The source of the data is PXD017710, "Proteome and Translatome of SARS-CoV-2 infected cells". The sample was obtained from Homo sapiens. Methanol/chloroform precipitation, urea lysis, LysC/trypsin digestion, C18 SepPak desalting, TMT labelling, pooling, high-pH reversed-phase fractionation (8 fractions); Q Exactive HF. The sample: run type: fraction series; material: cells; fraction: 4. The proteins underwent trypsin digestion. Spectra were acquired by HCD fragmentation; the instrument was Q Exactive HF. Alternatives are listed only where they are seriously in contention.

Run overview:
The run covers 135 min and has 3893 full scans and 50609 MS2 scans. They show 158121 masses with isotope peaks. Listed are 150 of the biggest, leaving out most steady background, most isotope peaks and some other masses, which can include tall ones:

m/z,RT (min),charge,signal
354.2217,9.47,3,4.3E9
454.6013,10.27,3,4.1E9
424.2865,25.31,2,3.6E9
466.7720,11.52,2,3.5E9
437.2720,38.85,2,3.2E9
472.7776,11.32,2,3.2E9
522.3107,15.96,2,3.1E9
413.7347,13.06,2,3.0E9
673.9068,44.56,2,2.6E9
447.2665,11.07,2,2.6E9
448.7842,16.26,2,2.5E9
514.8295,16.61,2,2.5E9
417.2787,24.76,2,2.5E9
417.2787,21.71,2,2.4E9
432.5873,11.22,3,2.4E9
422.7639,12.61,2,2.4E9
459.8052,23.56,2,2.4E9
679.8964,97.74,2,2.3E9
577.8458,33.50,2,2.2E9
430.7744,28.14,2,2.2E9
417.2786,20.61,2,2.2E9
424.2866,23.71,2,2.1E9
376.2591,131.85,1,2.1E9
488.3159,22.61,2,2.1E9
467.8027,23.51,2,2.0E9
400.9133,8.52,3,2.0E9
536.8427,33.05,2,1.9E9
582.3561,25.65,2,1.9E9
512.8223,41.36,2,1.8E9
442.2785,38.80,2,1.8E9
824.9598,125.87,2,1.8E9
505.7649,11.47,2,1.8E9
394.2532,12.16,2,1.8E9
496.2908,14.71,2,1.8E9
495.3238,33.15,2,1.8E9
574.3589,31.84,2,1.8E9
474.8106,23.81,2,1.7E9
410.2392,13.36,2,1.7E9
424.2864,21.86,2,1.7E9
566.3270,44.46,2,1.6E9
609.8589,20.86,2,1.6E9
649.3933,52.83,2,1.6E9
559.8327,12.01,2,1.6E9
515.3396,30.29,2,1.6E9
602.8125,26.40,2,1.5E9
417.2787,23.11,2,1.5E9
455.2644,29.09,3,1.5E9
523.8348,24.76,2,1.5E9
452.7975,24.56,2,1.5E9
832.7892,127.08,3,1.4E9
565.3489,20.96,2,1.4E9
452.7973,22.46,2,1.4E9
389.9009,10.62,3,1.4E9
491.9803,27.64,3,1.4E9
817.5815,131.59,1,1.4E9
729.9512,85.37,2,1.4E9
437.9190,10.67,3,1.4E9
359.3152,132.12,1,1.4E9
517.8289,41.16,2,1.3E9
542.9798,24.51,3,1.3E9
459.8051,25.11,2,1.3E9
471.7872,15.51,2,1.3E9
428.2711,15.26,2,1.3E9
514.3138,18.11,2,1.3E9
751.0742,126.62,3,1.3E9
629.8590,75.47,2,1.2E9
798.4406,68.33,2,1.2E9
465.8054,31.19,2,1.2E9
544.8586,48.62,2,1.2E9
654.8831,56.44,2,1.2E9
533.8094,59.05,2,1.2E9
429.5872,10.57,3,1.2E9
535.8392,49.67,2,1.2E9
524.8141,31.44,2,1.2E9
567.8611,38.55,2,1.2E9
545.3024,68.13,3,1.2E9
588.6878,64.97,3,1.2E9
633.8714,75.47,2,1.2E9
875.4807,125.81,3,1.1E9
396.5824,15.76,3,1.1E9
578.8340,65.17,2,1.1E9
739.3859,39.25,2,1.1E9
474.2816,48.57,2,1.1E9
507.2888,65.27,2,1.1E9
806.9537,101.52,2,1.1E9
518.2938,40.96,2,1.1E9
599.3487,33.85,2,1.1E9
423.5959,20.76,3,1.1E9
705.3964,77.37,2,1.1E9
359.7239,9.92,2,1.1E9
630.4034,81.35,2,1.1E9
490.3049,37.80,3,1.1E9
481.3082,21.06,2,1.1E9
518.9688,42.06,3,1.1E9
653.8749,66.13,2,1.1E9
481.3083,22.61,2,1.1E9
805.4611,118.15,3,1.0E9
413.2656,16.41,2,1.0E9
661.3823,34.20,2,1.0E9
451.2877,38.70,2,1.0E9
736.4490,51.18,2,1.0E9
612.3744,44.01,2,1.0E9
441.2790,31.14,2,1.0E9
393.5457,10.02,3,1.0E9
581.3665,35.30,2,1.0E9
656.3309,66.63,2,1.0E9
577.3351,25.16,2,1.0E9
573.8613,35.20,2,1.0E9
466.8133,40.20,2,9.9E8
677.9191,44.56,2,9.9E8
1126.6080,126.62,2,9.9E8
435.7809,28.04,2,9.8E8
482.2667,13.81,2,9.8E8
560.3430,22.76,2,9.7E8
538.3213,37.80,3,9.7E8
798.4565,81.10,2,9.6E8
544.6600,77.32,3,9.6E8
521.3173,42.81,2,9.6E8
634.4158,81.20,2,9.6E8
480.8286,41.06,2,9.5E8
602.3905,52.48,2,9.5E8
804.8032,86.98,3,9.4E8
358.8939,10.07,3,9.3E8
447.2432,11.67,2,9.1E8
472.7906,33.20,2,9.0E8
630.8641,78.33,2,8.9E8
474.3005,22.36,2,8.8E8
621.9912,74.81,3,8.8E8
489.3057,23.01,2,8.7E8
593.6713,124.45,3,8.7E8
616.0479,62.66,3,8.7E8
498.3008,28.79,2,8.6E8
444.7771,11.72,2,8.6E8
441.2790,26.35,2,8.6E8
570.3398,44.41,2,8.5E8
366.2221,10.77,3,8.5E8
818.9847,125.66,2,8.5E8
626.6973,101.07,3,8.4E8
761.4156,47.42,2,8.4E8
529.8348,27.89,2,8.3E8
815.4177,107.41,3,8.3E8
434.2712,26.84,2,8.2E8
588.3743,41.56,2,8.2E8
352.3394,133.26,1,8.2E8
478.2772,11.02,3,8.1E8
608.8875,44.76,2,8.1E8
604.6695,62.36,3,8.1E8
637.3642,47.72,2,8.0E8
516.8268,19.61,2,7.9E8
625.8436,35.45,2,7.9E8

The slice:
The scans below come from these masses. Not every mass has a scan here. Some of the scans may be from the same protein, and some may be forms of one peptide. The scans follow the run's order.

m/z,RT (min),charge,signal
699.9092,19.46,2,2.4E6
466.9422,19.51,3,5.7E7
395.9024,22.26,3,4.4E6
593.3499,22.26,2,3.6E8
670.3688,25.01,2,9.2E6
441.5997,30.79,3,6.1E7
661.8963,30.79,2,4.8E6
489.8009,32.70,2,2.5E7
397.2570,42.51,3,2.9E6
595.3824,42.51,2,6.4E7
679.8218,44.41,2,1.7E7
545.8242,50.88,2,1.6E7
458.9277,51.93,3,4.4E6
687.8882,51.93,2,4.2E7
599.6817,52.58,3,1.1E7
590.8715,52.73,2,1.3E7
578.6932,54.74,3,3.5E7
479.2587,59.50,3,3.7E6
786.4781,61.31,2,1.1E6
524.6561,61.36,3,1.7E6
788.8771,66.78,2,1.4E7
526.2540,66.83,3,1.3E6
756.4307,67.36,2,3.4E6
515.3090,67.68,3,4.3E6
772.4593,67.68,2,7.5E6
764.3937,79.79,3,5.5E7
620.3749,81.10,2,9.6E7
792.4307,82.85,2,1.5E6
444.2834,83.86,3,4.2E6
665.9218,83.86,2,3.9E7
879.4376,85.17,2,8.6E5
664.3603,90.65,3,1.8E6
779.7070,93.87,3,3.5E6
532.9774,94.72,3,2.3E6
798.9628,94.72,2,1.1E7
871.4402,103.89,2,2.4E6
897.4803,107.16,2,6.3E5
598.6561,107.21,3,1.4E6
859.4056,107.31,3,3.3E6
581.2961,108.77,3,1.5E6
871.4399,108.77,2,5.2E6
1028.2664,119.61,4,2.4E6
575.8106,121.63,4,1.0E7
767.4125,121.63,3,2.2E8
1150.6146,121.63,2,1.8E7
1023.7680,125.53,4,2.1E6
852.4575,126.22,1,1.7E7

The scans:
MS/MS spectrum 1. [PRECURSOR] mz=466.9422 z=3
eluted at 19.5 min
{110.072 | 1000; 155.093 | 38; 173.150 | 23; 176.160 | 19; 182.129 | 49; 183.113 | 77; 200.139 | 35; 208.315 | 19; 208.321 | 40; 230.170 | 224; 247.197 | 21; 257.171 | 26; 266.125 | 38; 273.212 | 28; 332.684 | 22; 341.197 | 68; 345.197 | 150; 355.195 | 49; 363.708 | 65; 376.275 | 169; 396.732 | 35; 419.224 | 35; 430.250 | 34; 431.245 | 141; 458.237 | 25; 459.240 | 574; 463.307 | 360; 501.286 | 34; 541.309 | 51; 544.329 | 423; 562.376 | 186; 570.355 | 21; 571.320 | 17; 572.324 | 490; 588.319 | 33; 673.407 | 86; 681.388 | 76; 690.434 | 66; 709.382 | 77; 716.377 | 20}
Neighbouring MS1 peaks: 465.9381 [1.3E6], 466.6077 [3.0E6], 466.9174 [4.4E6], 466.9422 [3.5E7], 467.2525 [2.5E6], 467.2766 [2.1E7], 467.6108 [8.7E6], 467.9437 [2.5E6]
Peptide matches:
- [+229.1629]-DNLHQVSK[+229.1629] (prob. 0.99)
Protein: mRNA turnover protein 4 homolog (MRTO4, Q9UKD2)
Explained peaks:
110.072 Imm-H
230.170 intact tag
266.125 int HQ
345.197 b1
355.195 b4 2+
376.275 y1
419.224 b5 2+
431.245 a2
459.240 b2
463.307 y2
544.329 a3
562.376 y3
572.324 b3
673.407 y4-NH3
681.388 a4
690.434 y4
709.382 b4

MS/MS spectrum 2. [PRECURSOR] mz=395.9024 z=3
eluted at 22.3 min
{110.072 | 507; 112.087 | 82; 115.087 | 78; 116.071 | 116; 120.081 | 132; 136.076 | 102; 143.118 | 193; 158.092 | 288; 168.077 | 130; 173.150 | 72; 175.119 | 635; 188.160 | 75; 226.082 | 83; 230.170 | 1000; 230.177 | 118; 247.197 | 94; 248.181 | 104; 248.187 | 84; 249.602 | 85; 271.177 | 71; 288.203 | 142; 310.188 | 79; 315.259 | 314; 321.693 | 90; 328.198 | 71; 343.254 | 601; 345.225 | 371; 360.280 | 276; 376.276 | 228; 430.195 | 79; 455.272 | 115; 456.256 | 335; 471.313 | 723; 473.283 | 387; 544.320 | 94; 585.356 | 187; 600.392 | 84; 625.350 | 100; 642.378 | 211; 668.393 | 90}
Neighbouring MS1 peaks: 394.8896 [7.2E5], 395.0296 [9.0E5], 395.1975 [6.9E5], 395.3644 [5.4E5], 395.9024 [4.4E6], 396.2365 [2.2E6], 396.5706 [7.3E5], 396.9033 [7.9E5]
Peptide matches:
- [+229.1629]-IQNGAQGIR (prob. 0.99)
Protein: Heterogeneous nuclear ribonucleoprotein H (HNRNPH1, P31943)
Explained peaks:
112.087 Imm-R-NH3
158.092 y1-NH3
175.119 y1
230.170 intact tag
271.177 y2-NH3
288.203 y2
315.259 a1
328.198 y3-NH3
343.254 b1
345.225 y3
455.272 y4-H2O
456.256 y4-NH3
471.313 b2
473.283 y4
544.320 y5
585.356 b3
625.350 b4-NH3
642.378 b4

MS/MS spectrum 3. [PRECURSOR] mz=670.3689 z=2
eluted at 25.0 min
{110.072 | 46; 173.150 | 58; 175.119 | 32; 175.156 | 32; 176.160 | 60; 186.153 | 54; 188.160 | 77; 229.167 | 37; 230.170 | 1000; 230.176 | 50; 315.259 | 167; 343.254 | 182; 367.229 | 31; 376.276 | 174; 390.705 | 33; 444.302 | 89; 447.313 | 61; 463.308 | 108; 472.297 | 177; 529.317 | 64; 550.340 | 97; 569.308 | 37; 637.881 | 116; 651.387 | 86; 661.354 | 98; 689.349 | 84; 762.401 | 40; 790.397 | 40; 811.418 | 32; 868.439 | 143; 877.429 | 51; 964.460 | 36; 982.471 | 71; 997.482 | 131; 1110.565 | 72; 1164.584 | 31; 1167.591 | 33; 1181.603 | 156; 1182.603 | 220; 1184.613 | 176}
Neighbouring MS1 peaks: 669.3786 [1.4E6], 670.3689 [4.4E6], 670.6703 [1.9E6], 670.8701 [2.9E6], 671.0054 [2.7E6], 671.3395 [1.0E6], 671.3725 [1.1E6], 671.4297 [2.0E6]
Peptide matches:
- [+229.1629]-LEGC[+57.0215]TSSK[+229.1629] (prob. 0.99)
Protein: Shootin-1 (SHTN1, A0MZ66)
Explained peaks:
230.170 intact tag
315.259 a1
343.254 b1
376.276 y1
444.302 a2
463.308 y2
472.297 b2
529.317 b3
550.340 y3
651.387 y4
661.354 a4
689.349 b4
762.401 a5
790.397 b5
811.418 y5
868.439 y6
877.429 b6
964.460 b7
997.482 y7

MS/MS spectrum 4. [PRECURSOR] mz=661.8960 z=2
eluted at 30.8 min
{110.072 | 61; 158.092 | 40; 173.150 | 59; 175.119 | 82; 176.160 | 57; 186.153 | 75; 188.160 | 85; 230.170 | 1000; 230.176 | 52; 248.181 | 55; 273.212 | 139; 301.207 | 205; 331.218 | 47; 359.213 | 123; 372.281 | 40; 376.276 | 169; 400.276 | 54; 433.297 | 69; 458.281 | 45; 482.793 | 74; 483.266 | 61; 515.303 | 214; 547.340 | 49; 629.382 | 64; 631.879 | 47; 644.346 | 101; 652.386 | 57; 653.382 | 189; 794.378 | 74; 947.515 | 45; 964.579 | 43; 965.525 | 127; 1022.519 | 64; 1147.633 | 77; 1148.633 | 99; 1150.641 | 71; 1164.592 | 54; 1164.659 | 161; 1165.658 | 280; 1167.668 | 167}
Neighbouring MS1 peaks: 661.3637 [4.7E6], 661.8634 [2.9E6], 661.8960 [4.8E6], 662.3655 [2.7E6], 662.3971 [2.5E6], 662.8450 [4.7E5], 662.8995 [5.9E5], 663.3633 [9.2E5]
Peptide matches:
- [+229.1629]-EVGRFEK[+229.1629] (prob. 0.95)
Protein: Sorting nexin-2 (SNX2, O60749)
Explained peaks:
230.170 intact tag
331.218 a1
359.213 b1
376.276 y1
458.281 b2
482.793 y6 2+
515.303 b3
652.386 y3
653.382 p-NH3 2+
947.515 b6
964.579 y6

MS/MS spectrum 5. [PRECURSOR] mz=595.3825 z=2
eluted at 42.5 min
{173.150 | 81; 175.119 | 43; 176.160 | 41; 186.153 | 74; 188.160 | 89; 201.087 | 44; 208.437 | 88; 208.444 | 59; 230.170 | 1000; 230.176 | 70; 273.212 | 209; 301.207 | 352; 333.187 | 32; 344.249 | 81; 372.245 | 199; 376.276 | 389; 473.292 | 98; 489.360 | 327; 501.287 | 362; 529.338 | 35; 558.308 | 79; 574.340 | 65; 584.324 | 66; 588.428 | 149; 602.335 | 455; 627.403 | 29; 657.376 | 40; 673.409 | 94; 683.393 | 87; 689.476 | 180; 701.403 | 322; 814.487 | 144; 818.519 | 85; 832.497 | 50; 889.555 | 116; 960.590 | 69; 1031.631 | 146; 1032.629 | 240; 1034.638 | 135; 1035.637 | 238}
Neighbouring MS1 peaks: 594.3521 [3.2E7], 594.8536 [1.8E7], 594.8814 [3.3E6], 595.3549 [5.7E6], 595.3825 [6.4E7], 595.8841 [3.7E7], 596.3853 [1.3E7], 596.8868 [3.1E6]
Peptide matches:
- [+229.1629]-AAETVLK[+229.1629] (prob. 0.99)
Protein: Methionine--tRNA ligase, cytoplasmic (MARS1, P56192)
Explained peaks:
201.087 int AE
230.170 intact tag
273.212 a1
301.207 b1
344.249 a2
372.245 b2
376.276 y1
473.292 a3
489.360 y2
501.287 b3
574.340 a4
584.324 b4-H2O
588.428 y3
602.335 b4
673.409 a5
683.393 b5-H2O
689.476 y4
701.403 b5
814.487 b6
818.519 y5
889.555 y6

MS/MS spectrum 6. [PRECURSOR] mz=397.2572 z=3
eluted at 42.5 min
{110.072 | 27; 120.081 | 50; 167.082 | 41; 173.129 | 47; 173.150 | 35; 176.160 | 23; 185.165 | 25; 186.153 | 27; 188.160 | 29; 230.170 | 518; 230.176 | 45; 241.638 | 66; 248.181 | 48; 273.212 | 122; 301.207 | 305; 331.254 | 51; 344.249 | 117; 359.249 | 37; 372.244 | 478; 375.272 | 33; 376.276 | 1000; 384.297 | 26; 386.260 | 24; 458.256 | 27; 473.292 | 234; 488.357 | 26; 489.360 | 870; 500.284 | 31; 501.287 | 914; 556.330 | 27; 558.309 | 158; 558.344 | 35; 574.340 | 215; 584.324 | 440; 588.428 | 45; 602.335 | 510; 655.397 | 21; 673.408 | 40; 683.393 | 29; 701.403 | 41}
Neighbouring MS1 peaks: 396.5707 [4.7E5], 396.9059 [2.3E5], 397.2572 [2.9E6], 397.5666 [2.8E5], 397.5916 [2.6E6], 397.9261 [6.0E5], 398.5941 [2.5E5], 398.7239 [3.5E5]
Same neutral mass as scan 5, in a different charge state and at about the same time. Recurring here: that scan's b1, b2, b3, b4, b5, y1, y2 and y3.
Peptide matches:
- [+229.1629]-AAETVLK[+229.1629] (prob. 0.99)
Protein: Methionine--tRNA ligase, cytoplasmic (MARS1, P56192)
Explained peaks:
230.170 intact tag
273.212 a1
301.207 b1
344.249 a2
359.249 y1-NH3
372.244 b2
376.276 y1
473.292 a3
489.360 y2
501.287 b3
574.340 a4
584.324 b4-H2O
588.428 y3
602.335 b4
673.408 a5
683.393 b5-H2O
701.403 b5

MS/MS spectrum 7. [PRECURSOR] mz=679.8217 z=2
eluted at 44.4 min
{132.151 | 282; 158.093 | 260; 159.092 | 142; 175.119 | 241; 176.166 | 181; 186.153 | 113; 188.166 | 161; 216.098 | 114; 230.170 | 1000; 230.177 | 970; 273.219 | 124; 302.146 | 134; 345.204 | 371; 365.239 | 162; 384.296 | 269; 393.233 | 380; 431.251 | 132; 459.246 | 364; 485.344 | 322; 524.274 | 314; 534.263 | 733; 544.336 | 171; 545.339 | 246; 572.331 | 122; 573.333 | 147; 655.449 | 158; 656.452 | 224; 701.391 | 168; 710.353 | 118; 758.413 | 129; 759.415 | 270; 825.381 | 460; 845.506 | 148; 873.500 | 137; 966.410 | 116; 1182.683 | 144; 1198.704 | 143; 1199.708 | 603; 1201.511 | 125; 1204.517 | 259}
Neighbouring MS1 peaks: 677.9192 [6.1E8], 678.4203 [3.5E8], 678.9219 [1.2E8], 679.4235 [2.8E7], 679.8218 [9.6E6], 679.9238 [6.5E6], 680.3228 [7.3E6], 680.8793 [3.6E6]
Peptide matches:
- [+229.1629]-YMWDSQSGR (prob. 0.99)
Protein: mRNA turnover protein 4 homolog (MRTO4, Q9UKD2)
Explained peaks:
158.093 y1-NH3
159.092 Imm-W
175.119 y1
230.170 intact tag
302.146 y3-NH3
365.239 a1
393.233 b1
524.274 b2
534.263 y5
710.353 b3
825.381 b4
966.410 y8

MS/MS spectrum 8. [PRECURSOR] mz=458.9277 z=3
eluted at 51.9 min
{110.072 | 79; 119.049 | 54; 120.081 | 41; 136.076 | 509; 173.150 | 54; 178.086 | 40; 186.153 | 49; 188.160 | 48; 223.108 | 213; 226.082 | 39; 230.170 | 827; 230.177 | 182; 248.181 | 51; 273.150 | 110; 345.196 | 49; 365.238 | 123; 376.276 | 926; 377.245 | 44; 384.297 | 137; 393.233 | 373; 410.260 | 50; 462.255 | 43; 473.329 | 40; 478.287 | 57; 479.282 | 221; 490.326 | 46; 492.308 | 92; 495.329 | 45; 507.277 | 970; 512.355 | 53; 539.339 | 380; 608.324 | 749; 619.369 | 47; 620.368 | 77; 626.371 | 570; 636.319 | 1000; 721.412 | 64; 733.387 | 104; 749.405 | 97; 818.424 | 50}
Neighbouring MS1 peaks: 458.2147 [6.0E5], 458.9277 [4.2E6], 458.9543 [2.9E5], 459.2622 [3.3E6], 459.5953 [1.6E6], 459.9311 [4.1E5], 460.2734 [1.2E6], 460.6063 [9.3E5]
Peptide matches:
- [+229.1629]-YNELSYK[+229.1629] (prob. 0.99)
Protein: COP9 signalosome complex subunit 4 (COPS4, Q9BT78)
Explained peaks:
136.076 Imm-Y
230.170 intact tag
365.238 a1
376.276 y1
393.233 b1
479.282 a2
507.277 b2
539.339 y2
608.324 a3
626.371 y3
636.319 b3
721.412 a4
749.405 b4
818.424 b5-H2O

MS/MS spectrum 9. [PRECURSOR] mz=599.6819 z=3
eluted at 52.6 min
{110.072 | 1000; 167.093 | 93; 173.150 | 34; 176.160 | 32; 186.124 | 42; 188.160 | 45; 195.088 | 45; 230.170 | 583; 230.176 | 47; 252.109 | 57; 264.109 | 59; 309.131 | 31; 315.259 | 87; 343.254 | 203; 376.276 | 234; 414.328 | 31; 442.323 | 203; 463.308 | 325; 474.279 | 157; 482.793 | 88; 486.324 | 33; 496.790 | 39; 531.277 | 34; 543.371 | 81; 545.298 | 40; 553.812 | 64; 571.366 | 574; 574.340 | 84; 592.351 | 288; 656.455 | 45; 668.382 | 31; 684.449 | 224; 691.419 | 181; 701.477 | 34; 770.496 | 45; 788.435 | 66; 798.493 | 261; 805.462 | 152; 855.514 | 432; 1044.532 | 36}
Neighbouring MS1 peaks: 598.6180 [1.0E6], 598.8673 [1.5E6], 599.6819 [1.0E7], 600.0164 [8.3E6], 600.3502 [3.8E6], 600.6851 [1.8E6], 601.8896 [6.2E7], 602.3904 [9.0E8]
Peptide matches:
- [+229.1629]-LVEINGHNVESK[+229.1629] (prob. 0.99)
Protein: Unconventional myosin-XVIIIa (MYO18A, Q92614)
Explained peaks:
110.072 Imm-H
167.093 int GH-CO
195.088 int GH
230.170 intact tag
252.109 int HN
309.131 int NGH
315.259 a1
343.254 b1
376.276 y1
414.328 a2
442.323 b2
463.308 y2
496.790 b7 2+
543.371 a3
545.298 b8-NH3 2+
553.812 b8 2+
571.366 b3
574.340 y3-H2O
592.351 y3
656.455 a4
684.449 b4
691.419 y4
770.496 a5
788.435 y5-NH3
798.493 b5
805.462 y5
855.514 b6

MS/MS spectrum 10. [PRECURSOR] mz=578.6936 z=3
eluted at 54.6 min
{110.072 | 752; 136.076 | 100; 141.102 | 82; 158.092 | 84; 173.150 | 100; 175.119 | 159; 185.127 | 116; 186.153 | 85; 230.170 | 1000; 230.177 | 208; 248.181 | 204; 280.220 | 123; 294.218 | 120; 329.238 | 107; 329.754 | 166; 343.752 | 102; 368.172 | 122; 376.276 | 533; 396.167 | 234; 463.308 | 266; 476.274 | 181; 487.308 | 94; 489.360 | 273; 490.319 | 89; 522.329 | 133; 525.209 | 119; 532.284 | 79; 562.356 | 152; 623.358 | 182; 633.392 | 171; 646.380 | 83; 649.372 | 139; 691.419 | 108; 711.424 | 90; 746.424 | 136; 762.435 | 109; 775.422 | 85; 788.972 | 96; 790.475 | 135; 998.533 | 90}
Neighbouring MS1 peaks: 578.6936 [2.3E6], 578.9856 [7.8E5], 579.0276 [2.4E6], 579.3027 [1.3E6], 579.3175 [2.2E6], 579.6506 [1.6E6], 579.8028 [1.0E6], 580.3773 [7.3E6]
Peptide matches:
- [+229.1629]-K[+229.1629]VLEK[+229.1629]C[+57.0215]NR (prob. 0.50)
Protein: Shootin-1 (SHTN1, A0MZ66), if the peptide is right
Explained peaks:
158.092 y1-NH3
175.119 y1
230.170 intact tag
294.218 b1 2+
343.752 b2 2+

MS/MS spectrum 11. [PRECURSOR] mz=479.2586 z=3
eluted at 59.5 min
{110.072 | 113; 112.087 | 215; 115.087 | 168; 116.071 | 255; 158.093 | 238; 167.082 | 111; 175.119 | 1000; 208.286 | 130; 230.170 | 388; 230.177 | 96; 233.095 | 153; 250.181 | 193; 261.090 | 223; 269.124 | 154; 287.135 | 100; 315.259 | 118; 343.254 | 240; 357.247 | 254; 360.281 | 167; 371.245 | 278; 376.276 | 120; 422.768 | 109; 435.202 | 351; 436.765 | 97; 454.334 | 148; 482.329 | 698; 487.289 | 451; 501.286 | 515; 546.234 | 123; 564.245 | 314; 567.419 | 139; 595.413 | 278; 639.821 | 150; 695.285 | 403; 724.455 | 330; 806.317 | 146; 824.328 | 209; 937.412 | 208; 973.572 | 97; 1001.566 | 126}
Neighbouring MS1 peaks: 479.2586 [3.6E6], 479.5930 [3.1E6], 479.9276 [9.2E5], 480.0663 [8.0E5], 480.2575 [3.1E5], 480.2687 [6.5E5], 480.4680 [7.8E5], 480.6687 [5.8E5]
Peptide matches:
- [+229.1629]-LRLEMEMER (prob. 0.99)
Protein: Unconventional myosin-XVIIIa (MYO18A, Q92614)
Explained peaks:
112.087 Imm-R-NH3
158.093 y1-NH3
175.119 y1
230.170 intact tag
233.095 int EM-CO
250.181 b2 2+
261.090 int EM
287.135 y2-NH3
315.259 a1
343.254 b1
371.245 b4 2+
435.202 y3
436.765 b5 2+
482.329 b2-NH3
501.286 b6 2+
546.234 y4-H2O
564.245 y4
595.413 b3-NH3
695.285 y5
724.455 b4-NH3
806.317 y6-H2O
824.328 y6
937.412 y7
973.572 a6
1001.566 b6

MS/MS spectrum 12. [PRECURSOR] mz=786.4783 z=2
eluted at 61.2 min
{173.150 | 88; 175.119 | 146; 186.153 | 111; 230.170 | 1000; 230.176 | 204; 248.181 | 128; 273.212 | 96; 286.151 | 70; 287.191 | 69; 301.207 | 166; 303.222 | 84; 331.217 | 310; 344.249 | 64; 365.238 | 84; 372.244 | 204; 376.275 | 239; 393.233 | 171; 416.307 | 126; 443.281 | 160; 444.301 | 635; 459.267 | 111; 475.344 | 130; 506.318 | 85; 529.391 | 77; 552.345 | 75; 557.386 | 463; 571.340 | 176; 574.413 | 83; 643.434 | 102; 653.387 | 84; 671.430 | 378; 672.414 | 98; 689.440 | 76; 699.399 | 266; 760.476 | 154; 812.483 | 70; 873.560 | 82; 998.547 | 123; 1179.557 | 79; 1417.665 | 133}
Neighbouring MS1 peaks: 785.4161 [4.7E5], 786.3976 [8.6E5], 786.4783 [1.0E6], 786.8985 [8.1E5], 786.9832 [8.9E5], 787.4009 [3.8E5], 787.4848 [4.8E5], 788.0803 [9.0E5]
Peptide matches:
- [+229.1629]-AAAQQLGEVVK[+229.1629] (prob. 0.99)
Protein: TATA-binding protein-associated factor 172 (BTAF1, O14981)
Explained peaks:
230.170 intact tag
273.212 a1
301.207 b1
344.249 a2
372.244 b2
376.275 y1
443.281 b3
475.344 y2
557.386 y3-NH3
571.340 b4
574.413 y3
699.399 b5
760.476 y5
812.483 b6
873.560 y6
998.547 b8

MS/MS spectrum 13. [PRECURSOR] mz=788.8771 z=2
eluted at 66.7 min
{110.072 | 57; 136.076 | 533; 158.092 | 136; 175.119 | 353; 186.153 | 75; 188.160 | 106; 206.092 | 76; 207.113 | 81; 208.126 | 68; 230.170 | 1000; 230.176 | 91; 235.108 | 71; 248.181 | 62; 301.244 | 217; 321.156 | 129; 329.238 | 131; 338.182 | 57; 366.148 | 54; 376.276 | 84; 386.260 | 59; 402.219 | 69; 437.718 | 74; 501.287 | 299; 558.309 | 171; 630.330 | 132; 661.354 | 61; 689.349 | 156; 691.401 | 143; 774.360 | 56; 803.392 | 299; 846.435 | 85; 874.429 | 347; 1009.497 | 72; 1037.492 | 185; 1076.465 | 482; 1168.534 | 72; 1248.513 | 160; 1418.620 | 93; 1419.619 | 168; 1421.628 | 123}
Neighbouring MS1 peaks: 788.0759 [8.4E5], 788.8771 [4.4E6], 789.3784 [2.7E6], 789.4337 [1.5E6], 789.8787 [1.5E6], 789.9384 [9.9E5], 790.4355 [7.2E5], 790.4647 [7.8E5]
Peptide matches:
- [+229.1629]-VGDGMNAYMAYR (prob. 0.99)
Protein: Sorting nexin-2 (SNX2, O60749)
Explained peaks:
136.076 Imm-Y
158.092 y1-NH3
175.119 y1
207.113 int AY-CO
230.170 intact tag
235.108 int AY
301.244 a1
321.156 y2-NH3
329.238 b1
338.182 y2
366.148 int AYM
386.260 b2
501.287 b3
558.309 b4
661.354 a5
689.349 b5
774.360 y6
803.392 b6
846.435 a7
874.429 b7
1009.497 a8
1037.492 b8
1076.465 y9
1168.534 b9
1248.513 y11

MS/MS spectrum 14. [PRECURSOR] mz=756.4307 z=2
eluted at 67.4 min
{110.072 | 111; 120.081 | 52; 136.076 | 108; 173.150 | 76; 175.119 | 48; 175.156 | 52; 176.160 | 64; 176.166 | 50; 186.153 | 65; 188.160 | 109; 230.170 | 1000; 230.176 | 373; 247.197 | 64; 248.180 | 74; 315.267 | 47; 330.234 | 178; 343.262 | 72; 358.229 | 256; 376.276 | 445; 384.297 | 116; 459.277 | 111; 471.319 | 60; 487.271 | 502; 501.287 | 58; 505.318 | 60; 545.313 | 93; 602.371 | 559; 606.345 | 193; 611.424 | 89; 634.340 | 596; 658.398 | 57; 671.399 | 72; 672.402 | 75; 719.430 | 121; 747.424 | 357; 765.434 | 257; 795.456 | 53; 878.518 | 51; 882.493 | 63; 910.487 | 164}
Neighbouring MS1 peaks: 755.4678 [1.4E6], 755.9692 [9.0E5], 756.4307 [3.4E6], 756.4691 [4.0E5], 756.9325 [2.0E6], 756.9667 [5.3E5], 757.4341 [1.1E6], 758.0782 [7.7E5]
Peptide matches:
- [+229.1629]-QEFIYPEK[+229.1629] (prob. 0.99)
Protein: Arf-GAP with dual PH domain-containing protein 1 (ADAP1, O75689)
Explained peaks:
120.081 Imm-F
136.076 Imm-Y
230.170 intact tag
330.234 a1
358.229 b1
376.276 y1
459.277 a2
487.271 b2
505.318 y2
602.371 y3
606.345 a3
634.340 b3
719.430 a4
747.424 b4
765.434 y4
878.518 y5
882.493 a5
910.487 b5

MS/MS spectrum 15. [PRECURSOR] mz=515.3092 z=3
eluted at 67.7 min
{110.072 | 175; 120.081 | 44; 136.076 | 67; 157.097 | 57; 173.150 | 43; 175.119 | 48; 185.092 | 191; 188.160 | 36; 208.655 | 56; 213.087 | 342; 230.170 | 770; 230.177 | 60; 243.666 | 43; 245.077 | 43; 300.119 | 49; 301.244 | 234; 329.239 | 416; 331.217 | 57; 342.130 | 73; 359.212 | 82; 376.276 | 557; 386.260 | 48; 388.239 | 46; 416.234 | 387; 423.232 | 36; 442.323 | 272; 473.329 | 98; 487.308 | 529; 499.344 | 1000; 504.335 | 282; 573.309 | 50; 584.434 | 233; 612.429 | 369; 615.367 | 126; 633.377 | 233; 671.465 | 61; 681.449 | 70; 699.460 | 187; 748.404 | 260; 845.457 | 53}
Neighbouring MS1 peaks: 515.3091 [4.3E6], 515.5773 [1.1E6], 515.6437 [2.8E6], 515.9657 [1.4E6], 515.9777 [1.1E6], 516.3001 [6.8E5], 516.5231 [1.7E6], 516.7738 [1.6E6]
Peptide matches:
- [+229.1629]-VLGISPDEQK[+229.1629] (prob. 0.99)
Protein: Unconventional myosin-XVIIIa (MYO18A, Q92614)
Explained peaks:
157.097 int SP-CO
185.092 int SP
213.087 int PD
230.170 intact tag
245.077 int DE
300.119 int SPD
301.244 a1
329.239 b1
342.130 int PDE
376.276 y1
423.232 y5 2+
442.323 b2
487.308 y2-NH3
499.344 b3
504.335 y2
584.434 a4
612.429 b4
615.367 y3-H2O
633.377 y3
671.465 a5
681.449 b5-H2O
699.460 b5
748.404 y4
845.457 y5

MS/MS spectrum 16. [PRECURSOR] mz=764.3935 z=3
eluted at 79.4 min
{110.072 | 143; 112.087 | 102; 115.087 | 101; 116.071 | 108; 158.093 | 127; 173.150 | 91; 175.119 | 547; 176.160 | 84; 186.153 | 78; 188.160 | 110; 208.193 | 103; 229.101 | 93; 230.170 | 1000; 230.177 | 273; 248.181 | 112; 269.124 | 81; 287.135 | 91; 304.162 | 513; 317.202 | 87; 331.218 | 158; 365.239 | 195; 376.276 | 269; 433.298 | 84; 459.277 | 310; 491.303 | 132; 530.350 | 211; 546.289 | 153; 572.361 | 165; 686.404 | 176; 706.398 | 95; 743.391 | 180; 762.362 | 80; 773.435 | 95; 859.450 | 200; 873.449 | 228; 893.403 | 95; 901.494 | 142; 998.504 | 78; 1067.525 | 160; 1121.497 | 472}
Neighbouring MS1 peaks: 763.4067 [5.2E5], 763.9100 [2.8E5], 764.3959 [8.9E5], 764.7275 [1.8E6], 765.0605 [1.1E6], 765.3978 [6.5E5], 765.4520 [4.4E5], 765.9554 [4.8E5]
Peptide matches:
- [+229.1629]-TQINSQLRPMMSELEER (prob. 0.99)
Protein: Laminin subunit gamma-2 (LAMC2, Q13753)
Explained peaks:
112.087 Imm-R-NH3
158.093 y1-NH3
175.119 y1
229.101 int PM
230.170 intact tag
287.135 y2-NH3
304.162 y2
331.218 b1
459.277 b2
546.289 y4
572.361 b3
686.404 b4
762.362 y6
773.435 b5
873.449 b13 2+
893.403 y7
901.494 b6
1121.497 y9

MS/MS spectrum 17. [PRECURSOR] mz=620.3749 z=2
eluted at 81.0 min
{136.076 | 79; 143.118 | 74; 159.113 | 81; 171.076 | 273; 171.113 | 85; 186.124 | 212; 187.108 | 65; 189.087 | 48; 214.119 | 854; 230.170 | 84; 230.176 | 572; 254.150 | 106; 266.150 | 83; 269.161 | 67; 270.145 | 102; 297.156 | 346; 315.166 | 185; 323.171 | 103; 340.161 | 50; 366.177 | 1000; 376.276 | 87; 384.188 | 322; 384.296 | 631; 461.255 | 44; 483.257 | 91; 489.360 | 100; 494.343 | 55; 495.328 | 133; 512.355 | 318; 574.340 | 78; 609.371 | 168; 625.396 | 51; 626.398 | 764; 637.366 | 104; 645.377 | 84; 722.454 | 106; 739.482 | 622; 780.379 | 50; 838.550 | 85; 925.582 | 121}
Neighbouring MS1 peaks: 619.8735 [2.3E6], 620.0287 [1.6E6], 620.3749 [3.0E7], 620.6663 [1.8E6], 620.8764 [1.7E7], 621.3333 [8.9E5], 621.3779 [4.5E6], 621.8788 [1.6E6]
Peptide matches: unassigned

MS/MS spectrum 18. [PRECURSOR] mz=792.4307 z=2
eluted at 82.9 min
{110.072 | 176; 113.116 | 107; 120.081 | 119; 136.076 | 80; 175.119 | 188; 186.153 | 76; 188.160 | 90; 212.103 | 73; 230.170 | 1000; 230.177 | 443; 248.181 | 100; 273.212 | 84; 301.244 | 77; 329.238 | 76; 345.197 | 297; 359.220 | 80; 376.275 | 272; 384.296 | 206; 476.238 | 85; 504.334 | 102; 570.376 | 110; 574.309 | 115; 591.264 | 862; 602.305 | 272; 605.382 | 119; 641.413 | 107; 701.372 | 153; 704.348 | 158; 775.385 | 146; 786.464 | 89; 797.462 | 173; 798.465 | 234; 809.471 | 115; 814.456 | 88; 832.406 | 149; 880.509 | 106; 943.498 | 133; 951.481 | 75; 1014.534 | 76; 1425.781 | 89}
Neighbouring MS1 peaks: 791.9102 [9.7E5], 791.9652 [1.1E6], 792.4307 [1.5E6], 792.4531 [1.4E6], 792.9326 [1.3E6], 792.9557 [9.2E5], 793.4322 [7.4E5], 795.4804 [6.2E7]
Peptide matches:
- [+229.1629]-DMDIAGFTQK[+229.1629] (prob. 0.99)
Protein: Unconventional myosin-XVIIIa (MYO18A, Q92614)
Explained peaks:
120.081 Imm-F
230.170 intact tag
345.197 b1
376.275 y1
476.238 b2
504.334 y2
591.264 b3
605.382 y3
704.348 b4
775.385 b5
809.471 y5
832.406 b6
880.509 y6

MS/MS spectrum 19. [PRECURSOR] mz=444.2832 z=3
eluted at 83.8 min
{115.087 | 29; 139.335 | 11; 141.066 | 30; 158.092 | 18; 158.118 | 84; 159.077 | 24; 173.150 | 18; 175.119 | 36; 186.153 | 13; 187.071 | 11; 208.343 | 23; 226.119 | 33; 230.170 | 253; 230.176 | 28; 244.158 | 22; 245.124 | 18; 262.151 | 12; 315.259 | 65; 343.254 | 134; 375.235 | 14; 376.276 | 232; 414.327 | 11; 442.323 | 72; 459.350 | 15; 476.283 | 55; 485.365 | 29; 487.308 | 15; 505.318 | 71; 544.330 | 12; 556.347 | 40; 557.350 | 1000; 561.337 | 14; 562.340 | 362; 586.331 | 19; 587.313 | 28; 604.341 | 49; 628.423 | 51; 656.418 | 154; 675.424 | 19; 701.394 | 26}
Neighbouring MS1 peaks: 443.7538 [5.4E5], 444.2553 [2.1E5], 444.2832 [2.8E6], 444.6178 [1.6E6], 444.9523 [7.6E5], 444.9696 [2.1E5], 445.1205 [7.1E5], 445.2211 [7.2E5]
Peptide matches:
- [+229.1629]-IVDVIGEK[+229.1629] (prob. 0.99)
Protein: cAMP-dependent protein kinase type II-alpha regulatory subunit (PRKAR2A, P13861)
Explained peaks:
159.077 int GE-CO
187.071 int GE
230.170 intact tag
244.158 y2-H2O 2+
315.259 a1
343.254 b1
376.276 y1
414.327 a2
442.323 b2
487.308 y2-H2O
505.318 y2
544.330 y3-H2O
557.350 b3
562.340 y3
628.423 a4
656.418 b4
675.424 y4

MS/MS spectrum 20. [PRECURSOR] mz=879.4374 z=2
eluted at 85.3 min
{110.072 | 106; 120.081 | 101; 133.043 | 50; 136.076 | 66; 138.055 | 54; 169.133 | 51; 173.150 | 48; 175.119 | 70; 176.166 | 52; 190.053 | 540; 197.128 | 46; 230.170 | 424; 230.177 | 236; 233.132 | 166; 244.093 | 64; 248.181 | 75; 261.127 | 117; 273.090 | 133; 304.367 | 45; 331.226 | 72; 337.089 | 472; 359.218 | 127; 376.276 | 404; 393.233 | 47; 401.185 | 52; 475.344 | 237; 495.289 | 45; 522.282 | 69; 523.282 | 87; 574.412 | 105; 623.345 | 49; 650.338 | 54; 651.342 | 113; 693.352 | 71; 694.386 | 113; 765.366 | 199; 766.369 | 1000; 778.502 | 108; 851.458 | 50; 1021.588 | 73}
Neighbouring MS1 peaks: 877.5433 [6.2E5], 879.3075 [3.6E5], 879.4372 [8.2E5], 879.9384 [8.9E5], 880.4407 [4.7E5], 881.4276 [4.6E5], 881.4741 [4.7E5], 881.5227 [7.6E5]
Peptide matches:
- [+42.0106]-M[+15.9949]M[+15.9949]LGTEGGEGFVVK[+229.1629] (prob. 0.99)
Protein: Heterogeneous nuclear ribonucleoprotein H (HNRNPH1, P31943)
Explained peaks:
120.081 Imm-F
190.053 b1
230.170 intact tag
244.093 int EGG
273.090 b2-CH4SO
337.089 b2
376.276 y1
475.344 y2
574.412 y3
778.502 y5
1021.588 y8

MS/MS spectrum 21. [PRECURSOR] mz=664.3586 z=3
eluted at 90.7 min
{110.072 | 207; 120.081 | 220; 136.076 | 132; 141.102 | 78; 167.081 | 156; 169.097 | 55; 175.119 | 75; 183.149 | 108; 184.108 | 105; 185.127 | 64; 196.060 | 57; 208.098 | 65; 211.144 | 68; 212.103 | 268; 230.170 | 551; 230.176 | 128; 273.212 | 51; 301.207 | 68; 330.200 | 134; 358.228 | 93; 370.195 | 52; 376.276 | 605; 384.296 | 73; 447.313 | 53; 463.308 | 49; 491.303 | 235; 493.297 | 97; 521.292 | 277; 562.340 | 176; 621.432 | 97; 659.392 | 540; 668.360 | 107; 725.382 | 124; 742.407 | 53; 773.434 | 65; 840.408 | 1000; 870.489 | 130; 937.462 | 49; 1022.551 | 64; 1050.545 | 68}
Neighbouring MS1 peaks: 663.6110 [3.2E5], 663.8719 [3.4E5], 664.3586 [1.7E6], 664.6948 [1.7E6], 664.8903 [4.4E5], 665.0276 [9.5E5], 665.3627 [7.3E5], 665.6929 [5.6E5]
Peptide matches:
- [+229.1629]-AGYFGDPLAPNPADK[+229.1629] (prob. 0.99)
Protein: Laminin subunit gamma-2 (LAMC2, Q13753)
Explained peaks:
120.081 Imm-F
136.076 Imm-Y
141.102 int AP-CO
169.097 int AP
183.149 int PL-CO
184.108 int PN-CO
185.127 int LA
211.144 int PL
212.103 int PN
230.170 intact tag
273.212 a1
301.207 b1
330.200 y4 2+
358.228 b2
376.276 y1
491.303 y2
493.297 a3
521.292 b3
562.340 y3
659.392 y4
668.360 b4
725.382 b5
773.434 y5
840.408 b6
870.489 y6
937.462 b7
1022.551 a8
1050.545 b8

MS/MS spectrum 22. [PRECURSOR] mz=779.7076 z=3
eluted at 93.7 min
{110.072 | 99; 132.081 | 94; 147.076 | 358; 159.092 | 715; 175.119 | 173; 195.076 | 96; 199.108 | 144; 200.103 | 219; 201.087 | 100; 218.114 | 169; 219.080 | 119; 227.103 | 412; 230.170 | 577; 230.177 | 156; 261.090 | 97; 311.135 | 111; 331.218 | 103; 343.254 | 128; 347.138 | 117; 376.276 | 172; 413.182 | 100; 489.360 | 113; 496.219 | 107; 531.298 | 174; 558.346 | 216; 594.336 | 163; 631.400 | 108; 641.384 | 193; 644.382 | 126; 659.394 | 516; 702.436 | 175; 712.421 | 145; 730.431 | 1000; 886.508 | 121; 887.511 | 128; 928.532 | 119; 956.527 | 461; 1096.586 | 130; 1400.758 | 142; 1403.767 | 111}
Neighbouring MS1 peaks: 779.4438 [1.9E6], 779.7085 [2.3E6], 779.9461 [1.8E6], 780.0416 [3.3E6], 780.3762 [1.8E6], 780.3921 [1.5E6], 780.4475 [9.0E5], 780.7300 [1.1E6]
Peptide matches:
- [+229.1629]-ISQTAPEWTAQAMEAQM[+15.9949]AQ (prob. 0.50)
- [+229.1629]-ISQTAPEWTAQAM[+15.9949]EAQMAQ (prob. 0.40)
Same sequence; the site is what is uncertain.
Protein: COP9 signalosome complex subunit 4 (COPS4, Q9BT78)
Explained peaks, taking the likeliest candidate:
147.076 y1
159.092 Imm-W
199.108 int PE-CO
200.103 y2-H2O
201.087 y2-NH3
218.114 y2
219.080 int M[+15.9949]A
227.103 int PE
230.170 intact tag
261.090 int ME
343.254 b1
347.138 y3-H2O
413.182 int PEW
558.346 b3
631.400 a4
641.384 b4-H2O
659.394 b4
702.436 a5
712.421 b5-H2O
730.431 b5
928.532 a7
956.527 b7

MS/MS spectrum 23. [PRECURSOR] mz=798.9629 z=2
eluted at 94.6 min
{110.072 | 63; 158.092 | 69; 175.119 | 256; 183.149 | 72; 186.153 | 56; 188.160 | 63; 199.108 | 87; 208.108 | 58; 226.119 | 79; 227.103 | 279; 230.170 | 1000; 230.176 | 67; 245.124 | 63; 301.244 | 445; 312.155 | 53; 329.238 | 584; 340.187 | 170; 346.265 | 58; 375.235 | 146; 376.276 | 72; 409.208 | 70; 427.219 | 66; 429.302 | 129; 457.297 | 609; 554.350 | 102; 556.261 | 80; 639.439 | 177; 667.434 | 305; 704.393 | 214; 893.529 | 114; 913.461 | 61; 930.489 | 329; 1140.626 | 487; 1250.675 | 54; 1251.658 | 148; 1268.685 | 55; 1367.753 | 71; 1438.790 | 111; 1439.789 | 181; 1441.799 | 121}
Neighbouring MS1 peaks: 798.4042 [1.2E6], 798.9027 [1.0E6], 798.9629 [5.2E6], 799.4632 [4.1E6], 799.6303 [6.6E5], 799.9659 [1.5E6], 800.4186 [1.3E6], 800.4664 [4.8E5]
Peptide matches:
- [+229.1629]-VQPIPELSELSR (prob. 0.99)
Protein: Unconventional myosin-XVIIIa (MYO18A, Q92614)
Explained peaks:
158.092 y1-NH3
175.119 y1
199.108 int PE-CO
226.119 int QP
227.103 int PE
230.170 intact tag
245.124 y2-NH3
301.244 a1
329.238 b1
340.187 int IPE
375.235 y3
427.219 int PELS
429.302 a2
457.297 b2
554.350 b3
556.261 int PELSE
639.439 a4
667.434 b4
704.393 y6
893.529 b6
913.461 y8-NH3
930.489 y8
1140.626 y10
1250.675 y11-H2O
1251.658 y11-NH3
1268.685 y11

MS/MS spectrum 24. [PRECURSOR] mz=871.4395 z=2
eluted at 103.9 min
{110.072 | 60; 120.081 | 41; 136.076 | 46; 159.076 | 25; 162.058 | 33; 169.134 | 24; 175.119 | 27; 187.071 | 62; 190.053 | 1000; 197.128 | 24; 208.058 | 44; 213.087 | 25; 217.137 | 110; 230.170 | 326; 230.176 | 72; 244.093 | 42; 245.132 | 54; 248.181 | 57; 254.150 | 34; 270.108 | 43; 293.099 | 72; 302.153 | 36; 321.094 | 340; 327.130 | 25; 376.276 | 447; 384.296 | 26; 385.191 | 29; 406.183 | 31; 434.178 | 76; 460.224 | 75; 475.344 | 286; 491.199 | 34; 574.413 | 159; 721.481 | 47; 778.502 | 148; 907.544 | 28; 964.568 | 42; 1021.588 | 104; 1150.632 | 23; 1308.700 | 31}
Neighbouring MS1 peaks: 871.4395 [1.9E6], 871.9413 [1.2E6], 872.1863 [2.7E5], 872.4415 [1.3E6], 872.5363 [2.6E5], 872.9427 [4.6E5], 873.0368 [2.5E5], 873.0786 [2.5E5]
Relative to scan 20, the neutral mass is about 16.00 Da lighter. The peaks in common include that scan's b1, y1, y2, y3, y5 and y8. Shifted by that mass: that scan's b2 to 321.094.
Peptide matches:
- [+42.0106]-M[+15.9949]MLGTEGGEGFVVK[+229.1629] (prob. 0.95)
Protein: Heterogeneous nuclear ribonucleoprotein H (HNRNPH1, P31943)
Explained peaks:
120.081 Imm-F
159.076 int GT
162.058 a1
187.071 int EG
190.053 b1
217.137 int ML-CO
230.170 intact tag
244.093 int EGG
245.132 int ML
293.099 a2
302.153 int MLG
321.094 b2
376.276 y1
406.183 a3
434.178 b3
475.344 y2
491.199 b4
574.413 y3
721.481 y4
778.502 y5
907.544 y6
964.568 y7
1021.588 y8
1150.632 y9
1308.700 y11

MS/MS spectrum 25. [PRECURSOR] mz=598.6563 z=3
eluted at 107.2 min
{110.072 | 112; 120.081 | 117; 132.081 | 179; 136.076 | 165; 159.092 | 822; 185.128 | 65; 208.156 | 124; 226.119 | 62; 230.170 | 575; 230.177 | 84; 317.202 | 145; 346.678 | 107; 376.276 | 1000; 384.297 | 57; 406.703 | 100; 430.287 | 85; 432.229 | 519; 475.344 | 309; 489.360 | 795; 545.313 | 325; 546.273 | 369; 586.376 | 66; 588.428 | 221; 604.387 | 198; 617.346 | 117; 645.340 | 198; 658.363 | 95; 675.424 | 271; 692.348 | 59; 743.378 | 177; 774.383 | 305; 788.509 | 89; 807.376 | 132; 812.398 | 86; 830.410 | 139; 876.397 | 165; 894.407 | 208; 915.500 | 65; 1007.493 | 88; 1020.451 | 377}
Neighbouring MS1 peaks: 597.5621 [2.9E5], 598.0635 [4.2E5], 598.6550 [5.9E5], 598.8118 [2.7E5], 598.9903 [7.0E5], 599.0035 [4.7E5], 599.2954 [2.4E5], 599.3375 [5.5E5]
Peptide matches:
- [+229.1629]-SN[+0.9840]NVEMDWVLK[+229.1629] (prob. 0.95)
Protein: Heterogeneous nuclear ribonucleoprotein H (HNRNPH1, P31943)
Explained peaks:
159.092 Imm-W
230.170 intact tag
317.202 b1
376.276 y1
432.229 b2
489.360 y2
546.273 b3
588.428 y3
617.346 a4
645.340 b4
774.383 b5
1020.451 b7

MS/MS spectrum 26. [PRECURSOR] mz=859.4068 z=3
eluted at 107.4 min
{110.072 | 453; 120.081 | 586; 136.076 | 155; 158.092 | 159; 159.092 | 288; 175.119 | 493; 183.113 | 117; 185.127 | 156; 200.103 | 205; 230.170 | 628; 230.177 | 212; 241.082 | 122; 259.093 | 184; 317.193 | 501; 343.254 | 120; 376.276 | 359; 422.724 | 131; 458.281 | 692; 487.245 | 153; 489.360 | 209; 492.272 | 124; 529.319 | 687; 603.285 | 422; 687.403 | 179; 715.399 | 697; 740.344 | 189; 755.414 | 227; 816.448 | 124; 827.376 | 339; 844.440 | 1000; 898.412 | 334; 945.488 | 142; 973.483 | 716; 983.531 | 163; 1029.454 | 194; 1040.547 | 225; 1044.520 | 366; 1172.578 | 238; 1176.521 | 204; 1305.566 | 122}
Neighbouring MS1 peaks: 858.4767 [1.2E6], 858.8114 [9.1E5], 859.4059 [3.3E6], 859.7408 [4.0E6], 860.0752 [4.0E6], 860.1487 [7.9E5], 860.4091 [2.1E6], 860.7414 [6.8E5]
Peptide matches:
- [+229.1629]-LDAWEEAQVEFMASHGNDAAR (prob. 0.99)
Protein: Arf-GAP with dual PH domain-containing protein 1 (ADAP1, O75689)
Explained peaks:
110.072 Imm-H
120.081 Imm-F
158.092 y1-NH3
159.092 Imm-W
175.119 y1
200.103 int AQ
230.170 intact tag
241.082 int EE-H2O
259.093 int EE
317.193 y3
343.254 b1
458.281 b2
529.319 b3
603.285 y6
687.403 a4
715.399 b4
740.344 y7
816.448 a5
827.376 y8
844.440 b5
898.412 y9
945.488 a6
973.483 b6
1029.454 y10
1044.520 b7
1172.578 b8
1176.521 y11
1305.566 y12

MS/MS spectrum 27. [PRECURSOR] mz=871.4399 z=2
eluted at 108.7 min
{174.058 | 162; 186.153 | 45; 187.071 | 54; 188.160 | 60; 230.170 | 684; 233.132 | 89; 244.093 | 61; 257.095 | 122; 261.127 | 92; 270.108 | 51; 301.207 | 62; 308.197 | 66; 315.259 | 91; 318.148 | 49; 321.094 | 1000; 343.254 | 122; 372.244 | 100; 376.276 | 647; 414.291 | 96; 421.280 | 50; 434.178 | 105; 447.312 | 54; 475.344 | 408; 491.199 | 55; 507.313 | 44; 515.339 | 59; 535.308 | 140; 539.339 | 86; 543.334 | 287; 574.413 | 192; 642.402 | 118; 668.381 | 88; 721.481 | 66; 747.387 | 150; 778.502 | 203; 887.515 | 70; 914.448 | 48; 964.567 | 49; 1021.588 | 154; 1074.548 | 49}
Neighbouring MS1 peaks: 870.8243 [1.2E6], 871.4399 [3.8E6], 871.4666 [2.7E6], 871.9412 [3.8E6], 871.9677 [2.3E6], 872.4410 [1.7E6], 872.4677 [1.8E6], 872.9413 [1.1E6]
The same precursor as scan 24, but 5 min later. A modification may sit on another residue here, which would move the fragments between the two sites. Shared peaks include scan 24's b4, y1, y2, y3, y4, y5, y7 and y8.
Peptide matches:
- [+42.0106]-MM[+15.9949]LGTEGGEGFVVK[+229.1629] (prob. 0.95)
Protein: Heterogeneous nuclear ribonucleoprotein H (HNRNPH1, P31943)
Explained peaks:
174.058 b1
187.071 int EG
230.170 intact tag
233.132 int M[+15.9949]L-CO
244.093 int EGG
257.095 b2-CH4SO
261.127 int M[+15.9949]L
318.148 int M[+15.9949]LG
321.094 b2
376.276 y1
434.178 b3
475.344 y2
491.199 b4
574.413 y3
721.481 y4
778.502 y5
964.567 y7
1021.588 y8
Looks chimeric with: [+229.1629]-LAEVWMDEYK[+229.1629]/2 at m/z 871.47, with b2 414.291, y2 539.339, b3 543.334, b4 642.402, y3 668.381, y5 914.448, b7 1074.548

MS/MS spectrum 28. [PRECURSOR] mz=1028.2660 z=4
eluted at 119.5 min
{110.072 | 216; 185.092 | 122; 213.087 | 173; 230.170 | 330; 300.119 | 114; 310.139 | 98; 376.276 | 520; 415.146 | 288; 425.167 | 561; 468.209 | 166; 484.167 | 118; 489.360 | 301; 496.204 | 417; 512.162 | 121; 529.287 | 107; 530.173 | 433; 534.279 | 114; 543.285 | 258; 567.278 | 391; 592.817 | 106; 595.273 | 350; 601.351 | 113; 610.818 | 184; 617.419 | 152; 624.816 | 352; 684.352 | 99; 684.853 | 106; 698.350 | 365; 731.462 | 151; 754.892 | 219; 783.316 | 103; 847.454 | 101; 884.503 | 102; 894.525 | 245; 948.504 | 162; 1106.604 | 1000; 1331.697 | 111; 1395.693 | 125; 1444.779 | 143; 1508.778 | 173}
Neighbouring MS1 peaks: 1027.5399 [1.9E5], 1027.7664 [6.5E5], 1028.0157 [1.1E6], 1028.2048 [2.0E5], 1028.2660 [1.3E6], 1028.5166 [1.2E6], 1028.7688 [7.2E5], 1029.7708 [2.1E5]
Peptide matches:
- [+229.1629]-GTNVM[+15.9949]VTHYFLPPDDAVPSDDDLGTVPDYNQLK[+229.1629] at M+2 (prob. 0.90)
Protein: Host cell factor 1 (HCFC1, P51610)
Explained peaks:
110.072 Imm-H
185.092 int PS
213.087 int PD
230.170 intact tag
300.119 int PSD
310.139 int PPD
376.276 y1
415.146 int PSDD
425.167 int PPDD
489.360 y2
496.204 int PPDDA
530.173 int PSDDD
534.279 b8-H2O 2+
543.285 b8 2+
595.273 int PPDDAV
601.351 b4
617.419 y3
624.816 b9 2+
698.350 b10 2+
731.462 y4
754.892 b11 2+
847.454 b6
884.503 b7-CH4SO
894.525 y5
948.504 b7
1106.604 y7
1331.697 b10-CH4SO
1395.693 b10
1444.779 b11-CH4SO
1508.778 b11

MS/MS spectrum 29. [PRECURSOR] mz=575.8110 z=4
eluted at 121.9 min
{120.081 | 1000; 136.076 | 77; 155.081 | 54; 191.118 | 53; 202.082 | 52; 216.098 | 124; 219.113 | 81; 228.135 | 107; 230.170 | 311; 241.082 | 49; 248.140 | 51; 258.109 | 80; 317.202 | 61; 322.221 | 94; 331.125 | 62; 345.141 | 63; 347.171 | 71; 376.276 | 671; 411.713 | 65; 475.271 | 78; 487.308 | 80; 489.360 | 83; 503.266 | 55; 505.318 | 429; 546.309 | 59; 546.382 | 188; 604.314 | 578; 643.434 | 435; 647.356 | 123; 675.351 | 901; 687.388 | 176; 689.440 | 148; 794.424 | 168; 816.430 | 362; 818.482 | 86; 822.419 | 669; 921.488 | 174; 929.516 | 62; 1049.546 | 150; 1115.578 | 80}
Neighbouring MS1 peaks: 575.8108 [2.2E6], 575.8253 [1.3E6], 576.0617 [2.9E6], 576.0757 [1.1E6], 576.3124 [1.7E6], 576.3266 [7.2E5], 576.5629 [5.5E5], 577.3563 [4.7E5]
Peptide matches:
- [+229.1629]-STGEAFVQFASQEIAEK[+229.1629] (prob. 0.99)
Protein: Heterogeneous nuclear ribonucleoprotein H (HNRNPH1, P31943) (or a close relative)
Explained peaks:
120.081 Imm-F
191.118 int AF-CO
216.098 int SQ
219.113 int AF
228.135 int VQ
230.170 intact tag
258.109 int QE
317.202 b1
345.141 int SQE
347.171 int QFA
376.276 y1
475.271 b3
487.308 y2-H2O
505.318 y2
604.314 b4
647.356 a5
675.351 b5
689.440 y4
794.424 a6
818.482 y5
822.419 b6
921.488 b7
929.516 y6-NH3
1049.546 b8

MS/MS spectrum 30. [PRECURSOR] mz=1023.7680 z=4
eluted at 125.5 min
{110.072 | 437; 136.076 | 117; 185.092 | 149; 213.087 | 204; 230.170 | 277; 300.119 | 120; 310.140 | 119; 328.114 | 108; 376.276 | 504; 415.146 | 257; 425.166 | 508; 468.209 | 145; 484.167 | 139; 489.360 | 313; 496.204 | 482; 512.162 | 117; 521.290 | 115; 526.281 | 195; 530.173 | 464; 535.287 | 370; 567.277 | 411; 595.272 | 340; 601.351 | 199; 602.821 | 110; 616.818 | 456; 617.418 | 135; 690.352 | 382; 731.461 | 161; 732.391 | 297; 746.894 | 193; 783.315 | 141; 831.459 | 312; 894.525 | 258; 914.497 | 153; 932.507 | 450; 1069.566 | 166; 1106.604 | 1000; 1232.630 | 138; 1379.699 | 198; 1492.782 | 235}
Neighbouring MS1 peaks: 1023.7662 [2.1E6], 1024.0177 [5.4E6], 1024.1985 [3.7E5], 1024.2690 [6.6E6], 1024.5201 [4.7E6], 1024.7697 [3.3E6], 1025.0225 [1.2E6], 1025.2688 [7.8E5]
Peptide matches:
- [+229.1629]-GTNVMVTHYFLPPDDAVPSDDDLGTVPDYNQLK[+229.1629] (prob. 0.90)
Protein: Host cell factor 1 (HCFC1, P51610)
Explained peaks:
110.072 Imm-H
136.076 Imm-Y
185.092 int PS
213.087 int PD
230.170 intact tag
300.119 int PSD
310.140 int PPD
328.114 int PDD
376.276 y1
415.146 int PSDD
425.166 int PPDD
489.360 y2
496.204 int PPDDA
526.281 b8-H2O 2+
530.173 int PSDDD
535.287 b8 2+
595.272 int PPDDAV
601.351 b4
616.818 b9 2+
617.418 y3
690.352 b10 2+
731.461 y4
732.391 b5
746.894 b11 2+
831.459 b6
894.525 y5
914.497 b7-H2O
932.507 b7
1069.566 b8
1106.604 y7
1232.630 b9
1379.699 b10
1492.782 b11

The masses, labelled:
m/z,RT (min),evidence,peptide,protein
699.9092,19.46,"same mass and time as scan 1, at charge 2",[+229.1629]-DNLHQVSK[+229.1629],MRTO4
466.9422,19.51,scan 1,[+229.1629]-DNLHQVSK[+229.1629],MRTO4
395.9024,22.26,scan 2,[+229.1629]-IQNGAQGIR,HNRNPH1
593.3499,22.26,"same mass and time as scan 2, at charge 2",[+229.1629]-IQNGAQGIR,HNRNPH1
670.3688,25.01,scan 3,[+229.1629]-LEGC[+57.0215]TSSK[+229.1629],SHTN1
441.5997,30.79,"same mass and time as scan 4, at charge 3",[+229.1629]-EVGRFEK[+229.1629],SNX2
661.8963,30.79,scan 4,[+229.1629]-EVGRFEK[+229.1629],SNX2
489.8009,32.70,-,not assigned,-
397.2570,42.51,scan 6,[+229.1629]-AAETVLK[+229.1629],MARS1
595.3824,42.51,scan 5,[+229.1629]-AAETVLK[+229.1629],MARS1
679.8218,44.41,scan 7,[+229.1629]-YMWDSQSGR,MRTO4
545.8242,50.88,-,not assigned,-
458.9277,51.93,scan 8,[+229.1629]-YNELSYK[+229.1629],COPS4
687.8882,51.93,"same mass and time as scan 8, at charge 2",[+229.1629]-YNELSYK[+229.1629],COPS4
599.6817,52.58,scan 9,[+229.1629]-LVEINGHNVESK[+229.1629],MYO18A
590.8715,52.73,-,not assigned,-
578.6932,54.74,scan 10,[+229.1629]-K[+229.1629]VLEK[+229.1629]C[+57.0215]NR (only a guess),"SHTN1, if the peptide is right"
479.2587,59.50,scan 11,[+229.1629]-LRLEMEMER,MYO18A
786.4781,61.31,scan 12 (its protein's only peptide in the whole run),[+229.1629]-AAAQQLGEVVK[+229.1629],BTAF1 (rests on one peptide)
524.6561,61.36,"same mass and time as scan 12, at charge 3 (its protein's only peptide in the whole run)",[+229.1629]-AAAQQLGEVVK[+229.1629],BTAF1 (rests on one peptide)
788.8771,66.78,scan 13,[+229.1629]-VGDGMNAYMAYR,SNX2
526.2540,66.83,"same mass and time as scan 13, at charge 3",[+229.1629]-VGDGMNAYMAYR,SNX2
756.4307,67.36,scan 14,[+229.1629]-QEFIYPEK[+229.1629],ADAP1
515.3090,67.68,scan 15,[+229.1629]-VLGISPDEQK[+229.1629],MYO18A
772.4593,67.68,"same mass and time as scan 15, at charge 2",[+229.1629]-VLGISPDEQK[+229.1629],MYO18A
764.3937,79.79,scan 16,[+229.1629]-TQINSQLRPMMSELEER,LAMC2
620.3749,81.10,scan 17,not assigned,-
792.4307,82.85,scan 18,[+229.1629]-DMDIAGFTQK[+229.1629],MYO18A
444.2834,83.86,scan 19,[+229.1629]-IVDVIGEK[+229.1629],PRKAR2A
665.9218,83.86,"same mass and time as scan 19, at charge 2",[+229.1629]-IVDVIGEK[+229.1629],PRKAR2A
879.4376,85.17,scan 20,[+42.0106]-M[+15.9949]M[+15.9949]LGTEGGEGFVVK[+229.1629],HNRNPH1
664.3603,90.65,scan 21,[+229.1629]-AGYFGDPLAPNPADK[+229.1629],LAMC2
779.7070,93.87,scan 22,[+229.1629]-ISQTAPEWTAQAMEAQM[+15.9949]AQ (site uncertain),COPS4
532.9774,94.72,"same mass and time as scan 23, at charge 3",[+229.1629]-VQPIPELSELSR,MYO18A
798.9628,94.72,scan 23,[+229.1629]-VQPIPELSELSR,MYO18A
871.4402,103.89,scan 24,[+42.0106]-M[+15.9949]MLGTEGGEGFVVK[+229.1629],HNRNPH1
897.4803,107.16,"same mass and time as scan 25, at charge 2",[+229.1629]-SN[+0.9840]NVEMDWVLK[+229.1629],HNRNPH1
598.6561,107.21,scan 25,[+229.1629]-SN[+0.9840]NVEMDWVLK[+229.1629],HNRNPH1
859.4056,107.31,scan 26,[+229.1629]-LDAWEEAQVEFMASHGNDAAR,ADAP1
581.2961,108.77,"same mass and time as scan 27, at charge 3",[+42.0106]-MM[+15.9949]LGTEGGEGFVVK[+229.1629],HNRNPH1
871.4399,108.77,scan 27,[+42.0106]-MM[+15.9949]LGTEGGEGFVVK[+229.1629],HNRNPH1
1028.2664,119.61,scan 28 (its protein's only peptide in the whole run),[+229.1629]-GTNVM[+15.9949]VTHYFLPPDDAVPSDDDLGTVPDYNQLK[+229.1629] at M+2,HCFC1 (rests on one peptide)
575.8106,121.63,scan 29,[+229.1629]-STGEAFVQFASQEIAEK[+229.1629],HNRNPH1 (or a close relative)
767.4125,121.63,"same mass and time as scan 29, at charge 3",[+229.1629]-STGEAFVQFASQEIAEK[+229.1629],HNRNPH1 (or a close relative)
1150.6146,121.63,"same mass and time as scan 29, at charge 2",[+229.1629]-STGEAFVQFASQEIAEK[+229.1629],HNRNPH1 (or a close relative)
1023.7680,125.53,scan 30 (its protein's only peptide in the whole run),[+229.1629]-GTNVMVTHYFLPPDDAVPSDDDLGTVPDYNQLK[+229.1629],HCFC1 (rests on one peptide)
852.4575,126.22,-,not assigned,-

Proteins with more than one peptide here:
- Scans 1 and 7: 2 peptides of mRNA turnover protein 4 homolog (MRTO4, Q9UKD2). These scans cover residues 87-94 and 206-214 of its 239 residues.
- Scans 2, 20, 24, 25, 27 and 29: 4 peptides of Heterogeneous nuclear ribonucleoprotein H (HNRNPH1, P31943). These scans cover residues 1-14, 36-44, 88-98 and 151-167 of its 449 residues. 1 of the peptides could also come from a close relative.
- Scans 4 and 13: 2 peptides of Sorting nexin-2 (SNX2, O60749). These scans cover residues 152-163 and 474-480 of its 519 residues.
- Scans 8 and 22: 2 peptides of COP9 signalosome complex subunit 4 (COPS4, Q9BT78). These scans cover residues 208-214 and 388-406 of its 406 residues.
- Scans 9, 11, 15, 18 and 23: 5 peptides of Unconventional myosin-XVIIIa (MYO18A, Q92614). These scans cover residues 276-287, 307-318, 651-660, 1506-1515 and 1573-1581 of its 2054 residues.
- Scans 14 and 26: 2 peptides of Arf-GAP with dual PH domain-containing protein 1 (ADAP1, O75689). These scans cover residues 62-82 and 116-123 of its 374 residues.
- Scans 16 and 21: 2 peptides of Laminin subunit gamma-2 (LAMC2, Q13753). These scans cover residues 555-569 and 1132-1148 of its 1193 residues.